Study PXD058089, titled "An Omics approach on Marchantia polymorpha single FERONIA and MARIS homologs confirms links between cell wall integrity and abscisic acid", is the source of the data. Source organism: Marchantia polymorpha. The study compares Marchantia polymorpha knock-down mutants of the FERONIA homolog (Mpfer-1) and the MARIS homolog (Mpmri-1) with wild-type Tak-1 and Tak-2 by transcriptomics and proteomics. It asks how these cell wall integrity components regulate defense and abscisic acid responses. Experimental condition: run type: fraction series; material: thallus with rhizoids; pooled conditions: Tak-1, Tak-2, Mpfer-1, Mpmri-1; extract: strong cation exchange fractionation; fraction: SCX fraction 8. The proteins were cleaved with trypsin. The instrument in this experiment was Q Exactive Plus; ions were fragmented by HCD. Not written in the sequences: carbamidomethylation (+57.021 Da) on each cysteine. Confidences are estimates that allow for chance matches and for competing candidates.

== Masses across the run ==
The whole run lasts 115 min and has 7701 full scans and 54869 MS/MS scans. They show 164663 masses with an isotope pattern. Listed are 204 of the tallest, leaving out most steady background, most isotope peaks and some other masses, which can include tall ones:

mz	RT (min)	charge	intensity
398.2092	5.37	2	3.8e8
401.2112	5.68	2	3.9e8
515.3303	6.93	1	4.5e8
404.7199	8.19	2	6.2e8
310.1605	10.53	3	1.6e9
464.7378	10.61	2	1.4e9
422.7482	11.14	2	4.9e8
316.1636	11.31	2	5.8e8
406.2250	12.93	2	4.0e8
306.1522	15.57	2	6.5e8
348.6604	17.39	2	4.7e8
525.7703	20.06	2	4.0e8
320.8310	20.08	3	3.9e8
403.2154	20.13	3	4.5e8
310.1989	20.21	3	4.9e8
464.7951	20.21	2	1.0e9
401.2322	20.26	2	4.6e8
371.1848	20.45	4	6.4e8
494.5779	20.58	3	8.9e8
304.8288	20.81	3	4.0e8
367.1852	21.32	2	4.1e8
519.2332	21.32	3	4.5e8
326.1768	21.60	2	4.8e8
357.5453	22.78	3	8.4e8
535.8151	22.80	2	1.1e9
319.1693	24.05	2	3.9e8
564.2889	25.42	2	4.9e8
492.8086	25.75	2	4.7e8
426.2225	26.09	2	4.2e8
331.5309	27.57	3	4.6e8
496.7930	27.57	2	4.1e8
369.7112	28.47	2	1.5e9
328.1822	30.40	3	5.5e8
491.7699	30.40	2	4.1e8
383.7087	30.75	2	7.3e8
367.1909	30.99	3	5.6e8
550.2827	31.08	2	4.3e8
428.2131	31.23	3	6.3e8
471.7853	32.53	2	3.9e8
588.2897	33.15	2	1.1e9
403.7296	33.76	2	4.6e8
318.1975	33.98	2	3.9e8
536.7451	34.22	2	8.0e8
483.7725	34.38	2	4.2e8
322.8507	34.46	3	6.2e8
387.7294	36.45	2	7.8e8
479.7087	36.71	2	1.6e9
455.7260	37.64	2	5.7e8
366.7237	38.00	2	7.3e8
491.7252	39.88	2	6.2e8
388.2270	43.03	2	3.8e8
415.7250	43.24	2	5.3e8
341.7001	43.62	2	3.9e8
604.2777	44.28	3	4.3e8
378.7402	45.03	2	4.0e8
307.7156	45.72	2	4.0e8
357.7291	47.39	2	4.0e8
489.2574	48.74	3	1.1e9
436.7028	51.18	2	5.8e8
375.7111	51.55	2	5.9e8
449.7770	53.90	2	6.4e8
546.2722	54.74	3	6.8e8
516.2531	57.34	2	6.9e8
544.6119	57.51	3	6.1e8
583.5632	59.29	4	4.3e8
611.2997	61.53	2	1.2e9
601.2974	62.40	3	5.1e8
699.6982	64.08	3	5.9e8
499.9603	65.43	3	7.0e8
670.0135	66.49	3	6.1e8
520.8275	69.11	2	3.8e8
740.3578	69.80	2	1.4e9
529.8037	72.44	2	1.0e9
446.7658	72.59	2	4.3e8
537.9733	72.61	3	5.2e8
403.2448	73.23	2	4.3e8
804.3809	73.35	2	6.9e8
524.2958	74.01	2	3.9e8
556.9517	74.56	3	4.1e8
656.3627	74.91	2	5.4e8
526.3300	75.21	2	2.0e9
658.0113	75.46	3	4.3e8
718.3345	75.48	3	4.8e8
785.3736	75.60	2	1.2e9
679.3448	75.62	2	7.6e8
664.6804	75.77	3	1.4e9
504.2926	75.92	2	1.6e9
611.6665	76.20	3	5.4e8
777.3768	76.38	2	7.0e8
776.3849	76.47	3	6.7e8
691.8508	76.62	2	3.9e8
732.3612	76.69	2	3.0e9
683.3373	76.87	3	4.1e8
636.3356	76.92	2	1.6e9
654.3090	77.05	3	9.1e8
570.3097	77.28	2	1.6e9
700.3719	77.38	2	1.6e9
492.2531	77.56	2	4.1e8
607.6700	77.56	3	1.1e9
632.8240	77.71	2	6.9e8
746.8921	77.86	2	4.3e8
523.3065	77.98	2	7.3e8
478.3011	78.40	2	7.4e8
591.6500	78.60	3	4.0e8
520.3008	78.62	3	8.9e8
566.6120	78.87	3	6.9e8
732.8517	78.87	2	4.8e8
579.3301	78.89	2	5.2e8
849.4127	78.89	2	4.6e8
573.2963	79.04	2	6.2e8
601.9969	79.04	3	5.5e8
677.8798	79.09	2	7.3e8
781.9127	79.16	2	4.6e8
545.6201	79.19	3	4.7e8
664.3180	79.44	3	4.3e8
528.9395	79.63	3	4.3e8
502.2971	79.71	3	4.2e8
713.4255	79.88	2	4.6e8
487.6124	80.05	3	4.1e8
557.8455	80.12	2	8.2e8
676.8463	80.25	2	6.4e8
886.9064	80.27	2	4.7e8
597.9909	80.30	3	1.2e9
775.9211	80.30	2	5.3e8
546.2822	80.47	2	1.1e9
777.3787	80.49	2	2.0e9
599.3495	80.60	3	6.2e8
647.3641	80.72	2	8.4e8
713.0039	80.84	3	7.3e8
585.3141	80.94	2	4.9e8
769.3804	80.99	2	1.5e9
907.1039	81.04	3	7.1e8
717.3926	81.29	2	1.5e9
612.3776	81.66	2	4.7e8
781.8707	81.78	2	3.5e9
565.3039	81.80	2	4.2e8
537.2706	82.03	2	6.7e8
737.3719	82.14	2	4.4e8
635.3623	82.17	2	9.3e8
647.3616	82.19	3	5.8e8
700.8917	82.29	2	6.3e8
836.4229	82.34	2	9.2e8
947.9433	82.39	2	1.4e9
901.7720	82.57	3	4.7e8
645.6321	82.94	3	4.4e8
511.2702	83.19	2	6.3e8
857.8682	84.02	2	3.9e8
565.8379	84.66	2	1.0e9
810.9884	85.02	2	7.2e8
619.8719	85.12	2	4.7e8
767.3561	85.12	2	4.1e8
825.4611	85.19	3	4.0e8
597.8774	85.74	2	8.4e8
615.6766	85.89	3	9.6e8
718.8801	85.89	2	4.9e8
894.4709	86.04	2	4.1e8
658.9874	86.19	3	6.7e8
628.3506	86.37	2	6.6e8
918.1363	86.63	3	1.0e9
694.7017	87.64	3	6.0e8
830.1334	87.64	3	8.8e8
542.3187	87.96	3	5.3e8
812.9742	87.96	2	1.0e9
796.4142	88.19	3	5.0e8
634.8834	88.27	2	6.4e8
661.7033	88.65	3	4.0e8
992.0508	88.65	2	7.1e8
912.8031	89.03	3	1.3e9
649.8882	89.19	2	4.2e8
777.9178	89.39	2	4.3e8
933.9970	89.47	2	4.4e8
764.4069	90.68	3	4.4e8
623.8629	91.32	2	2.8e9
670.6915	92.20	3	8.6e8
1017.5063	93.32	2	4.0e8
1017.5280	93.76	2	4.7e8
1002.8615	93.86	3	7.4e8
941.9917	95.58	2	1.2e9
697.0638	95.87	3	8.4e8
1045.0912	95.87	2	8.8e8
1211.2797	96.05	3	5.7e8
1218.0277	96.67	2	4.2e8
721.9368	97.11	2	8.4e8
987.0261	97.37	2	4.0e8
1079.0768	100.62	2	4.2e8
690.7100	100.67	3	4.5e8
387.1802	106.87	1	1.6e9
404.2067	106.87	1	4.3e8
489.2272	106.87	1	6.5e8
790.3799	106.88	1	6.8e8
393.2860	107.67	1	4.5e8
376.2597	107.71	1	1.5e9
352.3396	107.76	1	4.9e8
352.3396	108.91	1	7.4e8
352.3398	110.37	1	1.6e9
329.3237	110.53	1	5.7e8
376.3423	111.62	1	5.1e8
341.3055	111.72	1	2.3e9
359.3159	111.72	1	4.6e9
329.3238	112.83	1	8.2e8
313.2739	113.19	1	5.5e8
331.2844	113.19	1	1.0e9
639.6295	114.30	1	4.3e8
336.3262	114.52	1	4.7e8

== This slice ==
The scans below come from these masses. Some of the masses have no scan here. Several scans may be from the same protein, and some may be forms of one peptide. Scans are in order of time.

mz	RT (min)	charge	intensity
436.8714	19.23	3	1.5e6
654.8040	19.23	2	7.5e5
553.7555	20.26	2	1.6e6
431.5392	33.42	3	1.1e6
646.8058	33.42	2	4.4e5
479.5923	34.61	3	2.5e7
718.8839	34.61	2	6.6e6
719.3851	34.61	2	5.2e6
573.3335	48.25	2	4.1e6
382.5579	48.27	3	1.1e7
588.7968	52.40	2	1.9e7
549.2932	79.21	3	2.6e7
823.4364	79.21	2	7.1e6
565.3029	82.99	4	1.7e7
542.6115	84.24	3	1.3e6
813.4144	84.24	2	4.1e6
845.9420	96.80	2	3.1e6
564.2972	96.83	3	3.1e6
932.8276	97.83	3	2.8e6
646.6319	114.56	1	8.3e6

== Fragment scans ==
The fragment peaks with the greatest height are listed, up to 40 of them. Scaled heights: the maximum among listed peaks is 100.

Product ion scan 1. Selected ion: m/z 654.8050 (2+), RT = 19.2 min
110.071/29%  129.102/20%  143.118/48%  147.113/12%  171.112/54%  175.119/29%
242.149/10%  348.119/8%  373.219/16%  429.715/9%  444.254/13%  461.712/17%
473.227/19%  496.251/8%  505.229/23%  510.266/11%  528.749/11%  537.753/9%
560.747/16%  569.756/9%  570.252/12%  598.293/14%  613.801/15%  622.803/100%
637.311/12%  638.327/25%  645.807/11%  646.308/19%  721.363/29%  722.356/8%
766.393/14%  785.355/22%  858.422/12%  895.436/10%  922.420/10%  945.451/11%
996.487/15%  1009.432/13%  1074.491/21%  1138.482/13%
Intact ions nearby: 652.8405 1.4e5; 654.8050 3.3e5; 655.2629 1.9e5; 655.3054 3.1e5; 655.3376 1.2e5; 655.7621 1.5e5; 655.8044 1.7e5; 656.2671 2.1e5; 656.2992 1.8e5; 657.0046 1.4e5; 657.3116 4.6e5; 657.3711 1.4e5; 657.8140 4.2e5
Fragment matches: 110.071 = Imm-H, 143.118 = a2+, 171.112 = b2+, 175.119 = y1+, 429.715 = y7-CH4SO++, 461.712 = y7++, 473.227 = y8-CH4SO++, 505.229 = y8++, 510.266 = y4+, 537.753 = y9-CH4SO++, 560.747 = y9-H2O++, 569.756 = y9++, 622.803 = precursor-CH4SO++, 638.327 = y5+, 645.807 = precursor-H2O++, 721.363 = y6-CH4SO+, 785.355 = y6+, 858.422 = y7-CH4SO+, 922.420 = y7+, 945.451 = y8-CH4SO+, 1009.432 = y8+, 1074.491 = y9-CH4SO+, 1138.482 = y9+
Call: AVESHM[+15.9949]QSFTR
Chance of being right: 0.99
From: galactinol--sucrose galactosyltransferase (Mp_3g19770, A0AAF6B2P3)

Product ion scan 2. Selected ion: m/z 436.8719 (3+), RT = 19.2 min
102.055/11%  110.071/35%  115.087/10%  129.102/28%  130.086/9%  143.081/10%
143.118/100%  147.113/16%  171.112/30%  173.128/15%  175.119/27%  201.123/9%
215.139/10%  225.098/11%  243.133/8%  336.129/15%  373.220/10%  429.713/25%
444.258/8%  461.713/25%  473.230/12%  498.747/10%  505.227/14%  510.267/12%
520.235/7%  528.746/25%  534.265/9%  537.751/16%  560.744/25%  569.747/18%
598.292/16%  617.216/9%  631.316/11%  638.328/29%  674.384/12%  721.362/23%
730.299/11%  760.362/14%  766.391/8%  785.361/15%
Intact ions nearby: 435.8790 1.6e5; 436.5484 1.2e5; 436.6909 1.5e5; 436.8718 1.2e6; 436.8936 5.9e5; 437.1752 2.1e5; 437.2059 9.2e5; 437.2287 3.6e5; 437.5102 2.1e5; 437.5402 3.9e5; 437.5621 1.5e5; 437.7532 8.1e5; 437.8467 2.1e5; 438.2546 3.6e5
Same neutral mass as scan 1, at another charge and at about the same time. Recurring here: scan 1's b2+, y1+, y4+, y5+, y6+, y7++, y8++ and y9++.
Fragment matches: 102.055 = Imm-E, 110.071 = Imm-H, 143.118 = a2+, 171.112 = b2+, 175.119 = y1+, 225.098 = internal-SH, 429.713 = y7-CH4SO++, 461.713 = y7++, 473.230 = y8-CH4SO++, 505.227 = y8++, 510.267 = y4+, 537.751 = y9-CH4SO++, 560.744 = y9-H2O++, 569.747 = y9++, 638.328 = y5+, 721.362 = y6-CH4SO+, 785.361 = y6+
Call: AVESHM[+15.9949]QSFTR
Chance of being right: 0.99
From: galactinol--sucrose galactosyltransferase (Mp_3g19770, A0AAF6B2P3)

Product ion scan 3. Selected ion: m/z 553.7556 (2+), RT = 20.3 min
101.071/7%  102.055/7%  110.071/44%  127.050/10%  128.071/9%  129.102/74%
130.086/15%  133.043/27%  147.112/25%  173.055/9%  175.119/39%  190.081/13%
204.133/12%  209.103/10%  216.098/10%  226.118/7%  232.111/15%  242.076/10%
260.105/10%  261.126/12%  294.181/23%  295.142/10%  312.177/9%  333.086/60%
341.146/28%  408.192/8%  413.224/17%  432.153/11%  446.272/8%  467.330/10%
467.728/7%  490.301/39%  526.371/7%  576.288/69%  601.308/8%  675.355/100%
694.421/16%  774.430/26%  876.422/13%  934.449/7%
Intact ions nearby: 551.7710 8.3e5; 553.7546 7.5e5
Fragment matches: 110.071 = Imm-H, 133.043 = Imm-C(cam), 173.055 = b2+, 175.119 = y1+, 232.111 = internal-CV-CO, 260.105 = internal-CV, 312.177 = y2+, 333.086 = b3+, 413.224 = y3+, 432.153 = b4+, 467.728 = y7++, 576.288 = y4+, 675.355 = y5+, 774.430 = y6+, 934.449 = y7+
Call: GDCVVYTHR
Chance of being right: 0.99
From: galactinol--sucrose galactosyltransferase (Mp_3g19770, A0AAF6B2P3)

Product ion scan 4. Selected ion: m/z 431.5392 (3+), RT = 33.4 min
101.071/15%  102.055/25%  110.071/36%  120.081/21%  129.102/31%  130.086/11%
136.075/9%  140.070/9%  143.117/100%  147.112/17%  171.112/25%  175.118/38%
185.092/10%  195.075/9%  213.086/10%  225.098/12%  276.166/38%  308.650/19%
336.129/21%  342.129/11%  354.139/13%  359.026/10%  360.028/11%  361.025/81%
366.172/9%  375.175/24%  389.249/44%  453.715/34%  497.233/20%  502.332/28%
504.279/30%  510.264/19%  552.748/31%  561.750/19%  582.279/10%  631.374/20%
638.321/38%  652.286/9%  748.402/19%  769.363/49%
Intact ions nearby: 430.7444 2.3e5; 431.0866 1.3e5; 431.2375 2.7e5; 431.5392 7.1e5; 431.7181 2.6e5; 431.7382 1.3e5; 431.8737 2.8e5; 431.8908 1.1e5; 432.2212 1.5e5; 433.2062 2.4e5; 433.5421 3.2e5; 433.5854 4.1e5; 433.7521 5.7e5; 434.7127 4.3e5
Against scan 2, this peptide measures about 16.00 Da lighter. The peaks in common include that scan's b2+, y1+, y4+ and y5+. Moved by the same mass, divided by the ion's charge: that scan's y6+ to 769.363, y7++ to 453.715, y8++ to 497.233, y9++ to 561.750.
Fragment matches: 101.071 = Imm-Q, 102.055 = Imm-E, 110.071 = Imm-H, 120.081 = Imm-F, 143.117 = a2+, 171.112 = b2+, 175.118 = y1+, 225.098 = internal-SH, 276.166 = y2+, 336.129 = internal-ESH-H2O, 354.139 = internal-ESH, 453.715 = y7++, 497.233 = y8++, 510.264 = y4+, 552.748 = y9-H2O++, 561.750 = y9++, 638.321 = y5+, 769.363 = y6+
Call: AVESHMQSFTR
Chance of being right: 0.99
From: galactinol--sucrose galactosyltransferase (Mp_3g19770, A0AAF6B2P3)

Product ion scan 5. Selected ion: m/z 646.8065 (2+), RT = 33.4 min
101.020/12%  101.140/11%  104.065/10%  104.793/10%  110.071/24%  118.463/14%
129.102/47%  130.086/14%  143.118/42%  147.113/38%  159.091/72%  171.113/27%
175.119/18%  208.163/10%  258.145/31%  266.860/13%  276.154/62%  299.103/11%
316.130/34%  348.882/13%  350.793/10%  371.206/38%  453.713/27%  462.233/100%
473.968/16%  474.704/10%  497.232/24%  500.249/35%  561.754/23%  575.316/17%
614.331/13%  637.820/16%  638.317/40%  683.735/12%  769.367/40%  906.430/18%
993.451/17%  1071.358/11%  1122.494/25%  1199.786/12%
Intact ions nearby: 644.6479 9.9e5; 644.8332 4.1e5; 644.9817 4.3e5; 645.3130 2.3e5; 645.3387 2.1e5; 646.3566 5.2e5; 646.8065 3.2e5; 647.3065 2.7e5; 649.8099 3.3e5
Same neutral mass as scan 4, in a different charge state and at about the same time. Shared peaks include scan 4's b2+, y1+, y5+, y6+, y7++, y8++ and y9++.
Fragment matches: 110.071 = Imm-H, 143.118 = a2+, 171.113 = b2+, 175.119 = y1+, 453.713 = y7++, 497.232 = y8++, 561.754 = y9++, 638.317 = y5+, 769.367 = y6+, 906.430 = y7+, 993.451 = y8+, 1122.494 = y9+
Call: AVESHMQSFTR
Chance of being right: 0.99
From: galactinol--sucrose galactosyltransferase (Mp_3g19770, A0AAF6B2P3)

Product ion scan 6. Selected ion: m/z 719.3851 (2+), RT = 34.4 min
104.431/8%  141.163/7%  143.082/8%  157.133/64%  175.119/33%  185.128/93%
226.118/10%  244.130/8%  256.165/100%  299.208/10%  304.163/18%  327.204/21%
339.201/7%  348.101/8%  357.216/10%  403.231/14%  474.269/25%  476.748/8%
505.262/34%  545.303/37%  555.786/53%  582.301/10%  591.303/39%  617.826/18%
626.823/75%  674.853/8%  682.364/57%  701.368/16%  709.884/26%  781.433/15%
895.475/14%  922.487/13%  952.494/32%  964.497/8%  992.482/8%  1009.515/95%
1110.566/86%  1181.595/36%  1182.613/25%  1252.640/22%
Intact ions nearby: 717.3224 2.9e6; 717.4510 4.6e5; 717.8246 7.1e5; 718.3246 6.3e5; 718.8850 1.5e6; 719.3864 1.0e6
Fragment matches: 143.082 = internal-AA, 157.133 = a2+, 175.119 = y1+, 185.128 = b2+, 226.118 = internal-AAT-H2O, 244.130 = internal-AAT, 256.165 = b3+, 299.208 = a4+, 304.163 = y2+, 327.204 = b4+, 357.216 = internal-LAAT, 403.231 = y3+, 474.269 = y4+, 476.748 = y9++, 505.262 = y10++, 545.303 = y5+, 555.786 = y11++, 582.301 = y12-H2O++, 591.303 = y12++, 617.826 = y13-H2O++, 626.823 = y13++, 674.853 = y14-NH3++, 682.364 = y6+, 709.884 = precursor-H2O++, 781.433 = y7+, 895.475 = y8+, 952.494 = y9+, 992.482 = y10-NH3+, 1009.515 = y10+, 1110.566 = y11+, 1181.595 = y12+, 1252.640 = y13+
Call: ALAATGGNVHAAVER isolated at M+1
Chance of being right: 0.99
From: Uncharacterized protein (AXG93_638s1360, A0A176W543)

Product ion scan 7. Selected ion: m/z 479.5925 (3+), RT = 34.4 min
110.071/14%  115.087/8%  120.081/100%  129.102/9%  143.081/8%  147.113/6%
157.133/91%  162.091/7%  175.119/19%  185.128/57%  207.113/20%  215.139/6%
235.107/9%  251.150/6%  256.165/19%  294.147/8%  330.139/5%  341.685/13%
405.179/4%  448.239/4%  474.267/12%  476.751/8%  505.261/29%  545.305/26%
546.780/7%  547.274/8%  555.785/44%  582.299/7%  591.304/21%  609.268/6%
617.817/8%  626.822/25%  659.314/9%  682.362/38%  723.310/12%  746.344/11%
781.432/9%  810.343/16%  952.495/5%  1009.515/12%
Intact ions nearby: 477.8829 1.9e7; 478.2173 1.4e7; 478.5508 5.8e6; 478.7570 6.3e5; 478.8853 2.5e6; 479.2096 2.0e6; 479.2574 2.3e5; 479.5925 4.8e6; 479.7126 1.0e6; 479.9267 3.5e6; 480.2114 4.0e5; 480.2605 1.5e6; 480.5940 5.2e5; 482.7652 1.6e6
Fragment matches: 110.071 = Imm-H, 115.087 = internal-AA-CO, 143.081 = internal-AA, 157.133 = a2+, 175.119 = y1+, 185.128 = b2+, 256.165 = b3+, 330.139 = internal-TGGN, 341.685 = y6++, 448.239 = y8++, 474.267 = y4+, 476.751 = y9++, 505.261 = y10++, 545.305 = y5+, 546.780 = y11-H2O++, 547.274 = y11-NH3++, 555.785 = y11++, 582.299 = y12-H2O++, 591.304 = y12++, 617.817 = y13-H2O++, 626.822 = y13++, 682.362 = y6+, 781.432 = y7+, 952.495 = y9+, 1009.515 = y10+
Call: ALAATGGNVHAAVER
Chance of being right: 0.99
From: Uncharacterized protein (AXG93_638s1360, A0A176W543)

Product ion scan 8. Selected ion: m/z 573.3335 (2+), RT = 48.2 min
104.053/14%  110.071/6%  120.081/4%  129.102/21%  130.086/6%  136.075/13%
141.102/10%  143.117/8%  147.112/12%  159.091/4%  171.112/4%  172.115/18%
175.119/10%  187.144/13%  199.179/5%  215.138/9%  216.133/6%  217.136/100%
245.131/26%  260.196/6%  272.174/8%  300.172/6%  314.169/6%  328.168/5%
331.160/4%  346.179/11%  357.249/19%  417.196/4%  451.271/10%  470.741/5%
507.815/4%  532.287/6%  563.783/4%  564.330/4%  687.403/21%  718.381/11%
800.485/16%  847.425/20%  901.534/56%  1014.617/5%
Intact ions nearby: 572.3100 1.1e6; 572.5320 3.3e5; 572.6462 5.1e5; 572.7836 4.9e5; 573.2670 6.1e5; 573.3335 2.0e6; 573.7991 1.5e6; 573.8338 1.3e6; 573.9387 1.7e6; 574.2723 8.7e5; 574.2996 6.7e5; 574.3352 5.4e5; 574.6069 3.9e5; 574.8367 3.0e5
Fragment matches: 104.053 = Imm-M, 129.102 = y1-H2O+, 130.086 = y1-NH3+, 147.112 = y1+, 187.144 = internal-IT-CO, 215.138 = internal-IT, 216.133 = internal-SK, 217.136 = a2+, 245.131 = b2+, 260.196 = y2+, 328.168 = b3-H2O+, 331.160 = internal-DSK, 346.179 = b3+, 357.249 = y3+, 417.196 = internal-TIDS, 451.271 = y8++, 507.815 = y9++, 564.330 = precursor-H2O++, 687.403 = y6+, 800.485 = y7+, 901.534 = y8+, 1014.617 = y9+
Call: MITIDSKPIK
Chance of being right: 0.99
From: Uncharacterized protein (AXG93_1952s1020, A0A176WNV4)

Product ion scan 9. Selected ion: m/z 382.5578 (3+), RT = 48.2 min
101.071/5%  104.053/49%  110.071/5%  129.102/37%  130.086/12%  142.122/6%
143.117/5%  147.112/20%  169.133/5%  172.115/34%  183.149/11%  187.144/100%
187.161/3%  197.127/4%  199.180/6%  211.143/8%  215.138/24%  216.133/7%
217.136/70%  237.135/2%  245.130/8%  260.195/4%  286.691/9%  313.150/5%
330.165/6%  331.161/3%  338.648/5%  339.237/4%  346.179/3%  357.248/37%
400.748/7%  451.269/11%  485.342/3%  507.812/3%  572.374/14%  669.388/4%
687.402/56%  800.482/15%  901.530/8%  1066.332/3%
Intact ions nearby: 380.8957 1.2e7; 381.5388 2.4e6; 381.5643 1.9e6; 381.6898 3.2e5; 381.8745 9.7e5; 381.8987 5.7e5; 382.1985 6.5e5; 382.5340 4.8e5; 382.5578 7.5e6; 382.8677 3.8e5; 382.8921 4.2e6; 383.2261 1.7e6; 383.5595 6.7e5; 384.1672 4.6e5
The same neutral mass as scan 8, at another charge and at about the same time. The peaks in common include scan 8's y1+, y2+, y3+, y6+, y7+, y8+, y8++ and y9++.
Fragment matches: 104.053 = Imm-M, 129.102 = y1-H2O+, 130.086 = y1-NH3+, 147.112 = y1+, 183.149 = internal-PI-CO, 187.144 = internal-IT-CO, 197.127 = internal-IT-H2O, 211.143 = internal-PI, 215.138 = internal-IT, 216.133 = internal-SK, 217.136 = a2+, 245.130 = b2+, 260.195 = y2+, 286.691 = y5++, 313.150 = internal-DSK-H2O, 330.165 = internal-TID, 331.161 = internal-DSK, 339.237 = y3-H2O+, 346.179 = b3+, 357.248 = y3+, 400.748 = y7++, 451.269 = y8++, 485.342 = y4+, 507.812 = y9++, 572.374 = y5+, 669.388 = y6-H2O+, 687.402 = y6+, 800.482 = y7+, 901.530 = y8+
Call: MITIDSKPIK
Chance of being right: 0.99
From: Uncharacterized protein (AXG93_1952s1020, A0A176WNV4)

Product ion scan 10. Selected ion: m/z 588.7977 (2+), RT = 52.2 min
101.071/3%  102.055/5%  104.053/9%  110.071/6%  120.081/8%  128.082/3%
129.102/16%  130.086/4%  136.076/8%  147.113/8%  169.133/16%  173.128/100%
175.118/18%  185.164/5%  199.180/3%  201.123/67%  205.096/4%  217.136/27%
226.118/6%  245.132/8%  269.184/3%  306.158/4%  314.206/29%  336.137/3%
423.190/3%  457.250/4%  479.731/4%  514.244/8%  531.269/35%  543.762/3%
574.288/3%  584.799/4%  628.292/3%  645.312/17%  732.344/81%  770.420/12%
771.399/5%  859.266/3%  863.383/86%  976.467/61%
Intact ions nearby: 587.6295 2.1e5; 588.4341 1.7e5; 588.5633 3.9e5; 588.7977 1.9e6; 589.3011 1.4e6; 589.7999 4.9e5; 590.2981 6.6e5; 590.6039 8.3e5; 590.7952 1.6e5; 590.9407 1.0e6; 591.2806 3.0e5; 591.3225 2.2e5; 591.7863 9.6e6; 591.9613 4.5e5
Fragment matches: 101.071 = Imm-Q, 104.053 = Imm-M, 173.128 = a2+, 175.118 = y1+, 201.123 = b2+, 217.136 = internal-IM-CO, 226.118 = internal-PQ, 245.132 = internal-IM, 306.158 = y2+, 314.206 = b3+, 423.190 = y7-H2O++, 479.731 = y8-H2O++, 514.244 = y4-NH3+, 531.269 = y4+, 645.312 = y5+, 732.344 = y6+, 863.383 = y7+, 976.467 = y8+
Call: SIIMSNPQMR
Chance of being right: 0.99
From: Uncharacterized protein (AXG93_638s1360, A0A176W543)

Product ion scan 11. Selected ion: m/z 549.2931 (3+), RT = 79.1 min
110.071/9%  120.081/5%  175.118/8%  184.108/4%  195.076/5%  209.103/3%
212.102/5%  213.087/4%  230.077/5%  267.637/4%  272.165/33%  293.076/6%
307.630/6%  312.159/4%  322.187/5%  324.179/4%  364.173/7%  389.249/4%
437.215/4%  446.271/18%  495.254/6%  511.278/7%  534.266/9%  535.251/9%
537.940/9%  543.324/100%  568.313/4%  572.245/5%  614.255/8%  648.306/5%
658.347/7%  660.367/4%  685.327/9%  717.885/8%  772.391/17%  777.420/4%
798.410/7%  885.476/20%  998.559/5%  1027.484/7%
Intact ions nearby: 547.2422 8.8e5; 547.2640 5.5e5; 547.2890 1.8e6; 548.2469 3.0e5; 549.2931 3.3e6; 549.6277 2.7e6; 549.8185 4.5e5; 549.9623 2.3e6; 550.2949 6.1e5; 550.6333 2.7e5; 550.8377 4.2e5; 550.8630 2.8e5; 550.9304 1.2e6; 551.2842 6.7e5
Fragment matches: 110.071 = Imm-H, 175.118 = y1+, 184.108 = a2+, 195.076 = b2-NH3+, 209.103 = internal-AH, 212.102 = b2+, 213.087 = internal-PD, 230.077 = internal-ND, 272.165 = y5++, 322.187 = internal-LAH, 389.249 = y3+, 437.215 = internal-DLAH, 446.271 = y4+, 511.278 = y14+++, 534.266 = internal-PDLAH, 543.324 = y5+, 568.313 = y10++, 648.306 = b6+, 658.347 = y6+, 660.367 = y12++, 717.885 = y13++, 772.391 = y7+, 885.476 = y8+, 998.559 = y9+
Call: NPDLAHILNDPGTLR
Chance of being right: 0.99
From: Uncharacterized protein (AXG93_638s1360, A0A176W543)

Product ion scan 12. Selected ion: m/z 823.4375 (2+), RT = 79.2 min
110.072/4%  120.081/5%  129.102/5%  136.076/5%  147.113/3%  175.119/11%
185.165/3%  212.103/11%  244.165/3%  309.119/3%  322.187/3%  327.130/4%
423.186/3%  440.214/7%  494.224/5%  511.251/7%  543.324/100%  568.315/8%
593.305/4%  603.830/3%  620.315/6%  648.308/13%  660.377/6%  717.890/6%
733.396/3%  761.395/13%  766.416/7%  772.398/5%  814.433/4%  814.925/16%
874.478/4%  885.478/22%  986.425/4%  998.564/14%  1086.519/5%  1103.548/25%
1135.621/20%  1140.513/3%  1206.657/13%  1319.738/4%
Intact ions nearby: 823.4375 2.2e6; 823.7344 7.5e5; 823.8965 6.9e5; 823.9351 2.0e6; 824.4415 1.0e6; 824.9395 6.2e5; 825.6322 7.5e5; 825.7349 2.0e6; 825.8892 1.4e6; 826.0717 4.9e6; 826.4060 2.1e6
The same neutral mass as scan 11, in a different charge state and at about the same time. Shared peaks include that scan's y1+, y5+, y7+, y8+, y9+, y10++, y12++ and y13++.
Fragment matches: 110.072 = Imm-H, 175.119 = y1+, 212.103 = b2+, 309.119 = b3-H2O+, 322.187 = internal-LAH, 327.130 = b3+, 423.186 = b4-NH3+, 440.214 = b4+, 494.224 = b5-NH3+, 511.251 = b5+, 543.324 = y5+, 568.315 = y10++, 603.830 = y11++, 620.315 = b12-H2O++, 648.308 = b6+, 660.377 = y12++, 717.890 = y13++, 733.396 = a7+, 761.395 = b7+, 766.416 = y14++, 772.398 = y7+, 814.433 = precursor-H2O++, 814.925 = precursor-NH3++, 874.478 = b8+, 885.478 = y8+, 998.564 = y9+, 1086.519 = b10-NH3+, 1103.548 = b10+, 1135.621 = y10+, 1206.657 = y11+, 1319.738 = y12+
Call: NPDLAHILNDPGTLR
Chance of being right: 0.99
From: Uncharacterized protein (AXG93_638s1360, A0A176W543)

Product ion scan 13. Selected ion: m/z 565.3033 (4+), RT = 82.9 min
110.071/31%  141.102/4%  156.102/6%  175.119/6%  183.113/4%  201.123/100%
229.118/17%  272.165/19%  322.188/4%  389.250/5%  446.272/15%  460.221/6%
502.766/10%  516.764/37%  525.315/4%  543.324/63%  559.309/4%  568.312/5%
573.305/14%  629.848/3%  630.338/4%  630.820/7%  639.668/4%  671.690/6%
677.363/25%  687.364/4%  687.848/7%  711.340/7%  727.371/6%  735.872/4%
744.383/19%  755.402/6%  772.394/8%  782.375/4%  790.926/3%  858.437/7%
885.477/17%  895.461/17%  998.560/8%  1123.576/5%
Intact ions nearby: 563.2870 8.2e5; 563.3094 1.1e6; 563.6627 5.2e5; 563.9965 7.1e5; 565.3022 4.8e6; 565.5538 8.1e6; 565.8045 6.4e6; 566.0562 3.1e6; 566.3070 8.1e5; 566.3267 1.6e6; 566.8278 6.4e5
Against scan 12, the neutral mass is about 612.32 Da heavier. Shared peaks include that scan's y1+, y5+, y7+, y8+, y9+ and y10++. Shifted by that mass: that scan's b5+ to 1123.576 (b10+ here).
Fragment matches: 110.071 = Imm-H, 175.119 = y1+, 201.123 = a2+, 229.118 = b2+, 272.165 = y5++, 322.188 = internal-LAH, 389.250 = y3+, 446.272 = y4+, 525.315 = y5-H2O+, 543.324 = y5+, 559.309 = y10-H2O++, 568.312 = y10++, 630.820 = b11++, 639.668 = y17+++, 677.363 = y18+++, 687.364 = b12++, 727.371 = b6+, 772.394 = y7+, 858.437 = b15++, 885.477 = y8+, 998.560 = y9+, 1123.576 = b10+
Call: DIIDRNPDLAHILNDPGTLR
Chance of being right: 0.99
From: Uncharacterized protein (AXG93_638s1360, A0A176W543)

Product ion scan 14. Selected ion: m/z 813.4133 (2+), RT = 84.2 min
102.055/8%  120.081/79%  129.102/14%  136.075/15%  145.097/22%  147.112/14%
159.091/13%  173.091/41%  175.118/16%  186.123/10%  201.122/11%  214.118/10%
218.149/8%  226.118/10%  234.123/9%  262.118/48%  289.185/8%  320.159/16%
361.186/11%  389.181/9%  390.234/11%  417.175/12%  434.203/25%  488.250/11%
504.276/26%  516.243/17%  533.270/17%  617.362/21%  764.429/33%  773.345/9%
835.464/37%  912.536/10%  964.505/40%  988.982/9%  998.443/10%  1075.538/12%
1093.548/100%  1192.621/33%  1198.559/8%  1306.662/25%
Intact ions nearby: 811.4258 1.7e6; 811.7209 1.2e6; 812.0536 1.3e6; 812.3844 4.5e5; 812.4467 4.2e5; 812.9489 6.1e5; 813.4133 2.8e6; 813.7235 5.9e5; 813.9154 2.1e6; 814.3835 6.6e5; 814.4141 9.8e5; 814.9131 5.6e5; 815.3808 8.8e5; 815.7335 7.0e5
Fragment matches: 102.055 = Imm-E, 120.081 = Imm-F, 129.102 = y1-H2O+, 145.097 = a2+, 147.112 = y1+, 173.091 = b2+, 186.123 = internal-NV-CO, 201.122 = y2-NH3+, 214.118 = internal-NV, 218.149 = y2+, 234.123 = internal-FN-CO, 262.118 = internal-FN, 289.185 = y3+, 320.159 = b3+, 361.186 = internal-FNV, 390.234 = y4+, 417.175 = b4-NH3+, 434.203 = b4+, 504.276 = y5+, 516.243 = b5-NH3+, 533.270 = b5+, 617.362 = y6+, 764.429 = y7+, 773.345 = b7-H2O+, 835.464 = y8+, 964.505 = y9+, 1075.538 = y10-H2O+, 1093.548 = y10+, 1192.621 = y11+, 1306.662 = y12+
Call: TAFNVEEAFINTAAK
Chance of being right: 0.99
From: Uncharacterized protein (AXG93_1952s1020, A0A176WNV4)

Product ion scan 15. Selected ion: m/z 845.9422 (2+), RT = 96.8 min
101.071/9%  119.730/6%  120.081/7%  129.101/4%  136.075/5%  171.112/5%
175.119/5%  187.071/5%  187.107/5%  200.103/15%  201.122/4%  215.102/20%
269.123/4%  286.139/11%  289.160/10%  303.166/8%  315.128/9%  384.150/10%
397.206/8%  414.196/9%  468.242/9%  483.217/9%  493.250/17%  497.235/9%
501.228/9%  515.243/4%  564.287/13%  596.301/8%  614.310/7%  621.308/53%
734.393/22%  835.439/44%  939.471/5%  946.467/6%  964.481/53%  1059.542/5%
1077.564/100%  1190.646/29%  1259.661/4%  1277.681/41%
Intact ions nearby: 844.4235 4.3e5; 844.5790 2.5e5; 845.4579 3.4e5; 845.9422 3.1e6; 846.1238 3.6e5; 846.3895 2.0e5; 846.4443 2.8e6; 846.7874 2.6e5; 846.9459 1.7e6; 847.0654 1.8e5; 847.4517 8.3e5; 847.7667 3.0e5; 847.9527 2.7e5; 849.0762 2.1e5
Fragment matches: 101.071 = Imm-Q, 120.081 = Imm-F, 171.112 = internal-LG, 175.119 = y1+, 187.071 = internal-DA, 187.107 = a2+, 200.103 = internal-AQ, 201.122 = internal-SI, 215.102 = b2+, 286.139 = b3+, 289.160 = y3+, 315.128 = internal-DAQ, 414.196 = b4+, 483.217 = b5-H2O+, 493.250 = y5+, 501.228 = b5+, 564.287 = y6+, 596.301 = b6-H2O+, 614.310 = b6+, 621.308 = y7+, 734.393 = y8+, 835.439 = y9+, 939.471 = b9-H2O+, 946.467 = y10-H2O+, 964.481 = y10+, 1077.564 = y11+, 1190.646 = y12+, 1259.661 = y13-H2O+, 1277.681 = y13+
Call: VDAQSILETLGAGFGGR
Chance of being right: 0.99
From: galactinol--sucrose galactosyltransferase (Mp_3g19770, A0AAF6B2P3)

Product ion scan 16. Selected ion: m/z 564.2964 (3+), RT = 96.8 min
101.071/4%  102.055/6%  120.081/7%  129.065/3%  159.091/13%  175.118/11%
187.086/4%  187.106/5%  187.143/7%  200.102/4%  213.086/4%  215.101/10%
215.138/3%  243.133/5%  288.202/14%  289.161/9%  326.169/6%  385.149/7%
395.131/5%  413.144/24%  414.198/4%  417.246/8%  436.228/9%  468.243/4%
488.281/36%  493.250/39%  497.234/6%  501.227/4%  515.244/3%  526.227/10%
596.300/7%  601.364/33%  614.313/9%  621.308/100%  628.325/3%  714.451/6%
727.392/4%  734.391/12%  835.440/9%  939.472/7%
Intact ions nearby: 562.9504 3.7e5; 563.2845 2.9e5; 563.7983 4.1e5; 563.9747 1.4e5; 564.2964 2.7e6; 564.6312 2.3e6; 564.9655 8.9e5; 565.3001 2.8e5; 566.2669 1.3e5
The same neutral mass as scan 15, at another charge and at about the same time. The peaks in common include that scan's b5+, b6+, y1+, y3+, y5+, y7+, y8+ and y9+.
Fragment matches: 101.071 = Imm-Q, 102.055 = Imm-E, 120.081 = Imm-F, 129.065 = internal-GA, 175.118 = y1+, 187.106 = a2+, 187.143 = internal-TL-CO, 200.102 = internal-AQ, 215.101 = b2+, 215.138 = internal-TL, 243.133 = internal-LE, 289.161 = y3+, 414.198 = b4+, 436.228 = y4+, 493.250 = y5+, 501.227 = b5+, 596.300 = b6-H2O+, 614.313 = b6+, 621.308 = y7+, 727.392 = b7+, 734.391 = y8+, 835.440 = y9+, 939.472 = b9-H2O+
Call: VDAQSILETLGAGFGGR
Chance of being right: 0.99
From: galactinol--sucrose galactosyltransferase (Mp_3g19770, A0AAF6B2P3)

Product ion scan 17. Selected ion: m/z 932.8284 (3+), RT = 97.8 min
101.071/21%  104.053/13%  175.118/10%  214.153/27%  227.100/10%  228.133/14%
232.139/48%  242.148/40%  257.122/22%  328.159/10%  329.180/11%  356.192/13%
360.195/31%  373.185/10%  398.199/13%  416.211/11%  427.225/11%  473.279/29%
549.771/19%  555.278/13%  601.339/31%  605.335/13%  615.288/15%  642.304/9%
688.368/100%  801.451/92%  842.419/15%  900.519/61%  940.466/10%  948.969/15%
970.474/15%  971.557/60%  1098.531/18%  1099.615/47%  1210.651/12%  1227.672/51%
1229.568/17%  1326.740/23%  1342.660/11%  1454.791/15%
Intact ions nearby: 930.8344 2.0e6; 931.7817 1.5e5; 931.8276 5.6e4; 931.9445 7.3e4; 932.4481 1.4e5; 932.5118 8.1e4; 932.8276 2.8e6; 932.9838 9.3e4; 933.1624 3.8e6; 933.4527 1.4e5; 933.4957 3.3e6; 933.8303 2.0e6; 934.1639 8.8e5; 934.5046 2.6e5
Fragment matches: 101.071 = a1+, 104.053 = Imm-M, 175.118 = y1+, 214.153 = a2+, 227.100 = internal-PE, 228.133 = internal-QV, 232.139 = y2+, 242.148 = b2+, 257.122 = internal-QQ, 328.159 = internal-QQA, 329.180 = b3+, 356.192 = internal-QVQ, 360.195 = y3+, 373.185 = internal-QML, 398.199 = b4-H2O+, 416.211 = b4+, 427.225 = internal-VQQA, 473.279 = y4+, 601.339 = y5+, 605.335 = y11-H2O++, 642.304 = b6+, 688.368 = y6+, 801.451 = y7+, 842.419 = b8+, 900.519 = y8+, 970.474 = b9+, 971.557 = y9+, 1098.531 = b10+, 1099.615 = y10+, 1210.651 = y11-NH3+, 1227.672 = y11+, 1229.568 = b11+, 1326.740 = y12+, 1342.660 = b12+, 1454.791 = y13+
Call: QISSPESLQQMLQVQQAVLSQLQGR
Chance of being right: 0.95
Close rivals: IQSSPESLQQMLQVQQAVLSQLQGR (0.05)
From: Uncharacterized protein (AXG93_638s1360, A0A176W543)

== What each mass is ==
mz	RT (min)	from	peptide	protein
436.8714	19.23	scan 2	AVESHM[+15.9949]QSFTR	galactinol--sucrose galactosyltransferase (A0AAF6B2P3)
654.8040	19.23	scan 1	AVESHM[+15.9949]QSFTR	galactinol--sucrose galactosyltransferase (A0AAF6B2P3)
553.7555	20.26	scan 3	GDCVVYTHR	galactinol--sucrose galactosyltransferase (A0AAF6B2P3)
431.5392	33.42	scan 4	AVESHMQSFTR	galactinol--sucrose galactosyltransferase (A0AAF6B2P3)
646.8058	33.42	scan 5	AVESHMQSFTR	galactinol--sucrose galactosyltransferase (A0AAF6B2P3)
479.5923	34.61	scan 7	ALAATGGNVHAAVER	Uncharacterized protein (A0A176W543)
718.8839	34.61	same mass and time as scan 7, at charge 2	ALAATGGNVHAAVER	Uncharacterized protein (A0A176W543)
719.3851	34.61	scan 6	ALAATGGNVHAAVER isolated at M+1	Uncharacterized protein (A0A176W543)
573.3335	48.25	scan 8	MITIDSKPIK	Uncharacterized protein (A0A176WNV4)
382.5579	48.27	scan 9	MITIDSKPIK	Uncharacterized protein (A0A176WNV4)
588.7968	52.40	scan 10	SIIMSNPQMR	Uncharacterized protein (A0A176W543)
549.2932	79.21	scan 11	NPDLAHILNDPGTLR	Uncharacterized protein (A0A176W543)
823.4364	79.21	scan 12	NPDLAHILNDPGTLR	Uncharacterized protein (A0A176W543)
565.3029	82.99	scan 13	DIIDRNPDLAHILNDPGTLR	Uncharacterized protein (A0A176W543)
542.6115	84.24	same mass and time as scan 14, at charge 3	TAFNVEEAFINTAAK	Uncharacterized protein (A0A176WNV4)
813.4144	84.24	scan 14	TAFNVEEAFINTAAK	Uncharacterized protein (A0A176WNV4)
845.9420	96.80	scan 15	VDAQSILETLGAGFGGR	galactinol--sucrose galactosyltransferase (A0AAF6B2P3)
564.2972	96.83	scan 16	VDAQSILETLGAGFGGR	galactinol--sucrose galactosyltransferase (A0AAF6B2P3)
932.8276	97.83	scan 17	QISSPESLQQMLQVQQAVLSQLQGR	Uncharacterized protein (A0A176W543)
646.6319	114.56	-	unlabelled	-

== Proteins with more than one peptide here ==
- Scans 1, 2, 3, 4, 5, 15 and 16: 3 peptides of galactinol--sucrose galactosyltransferase (Mp_3g19770, A0AAF6B2P3). These scans cover residues 349-359, 551-567 and 782-790 of its 956 residues.
- Scans 6, 7, 10, 11, 12, 13 and 17: 5 peptides of Uncharacterized protein (AXG93_638s1360, A0A176W543). These scans cover residues 204-233, 496-520 and 594-608 of its 614 residues.
- Scans 8, 9 and 14: 2 peptides of Uncharacterized protein (AXG93_1952s1020, A0A176WNV4). These scans cover residues 128-137 and 233-247 of its 327 residues.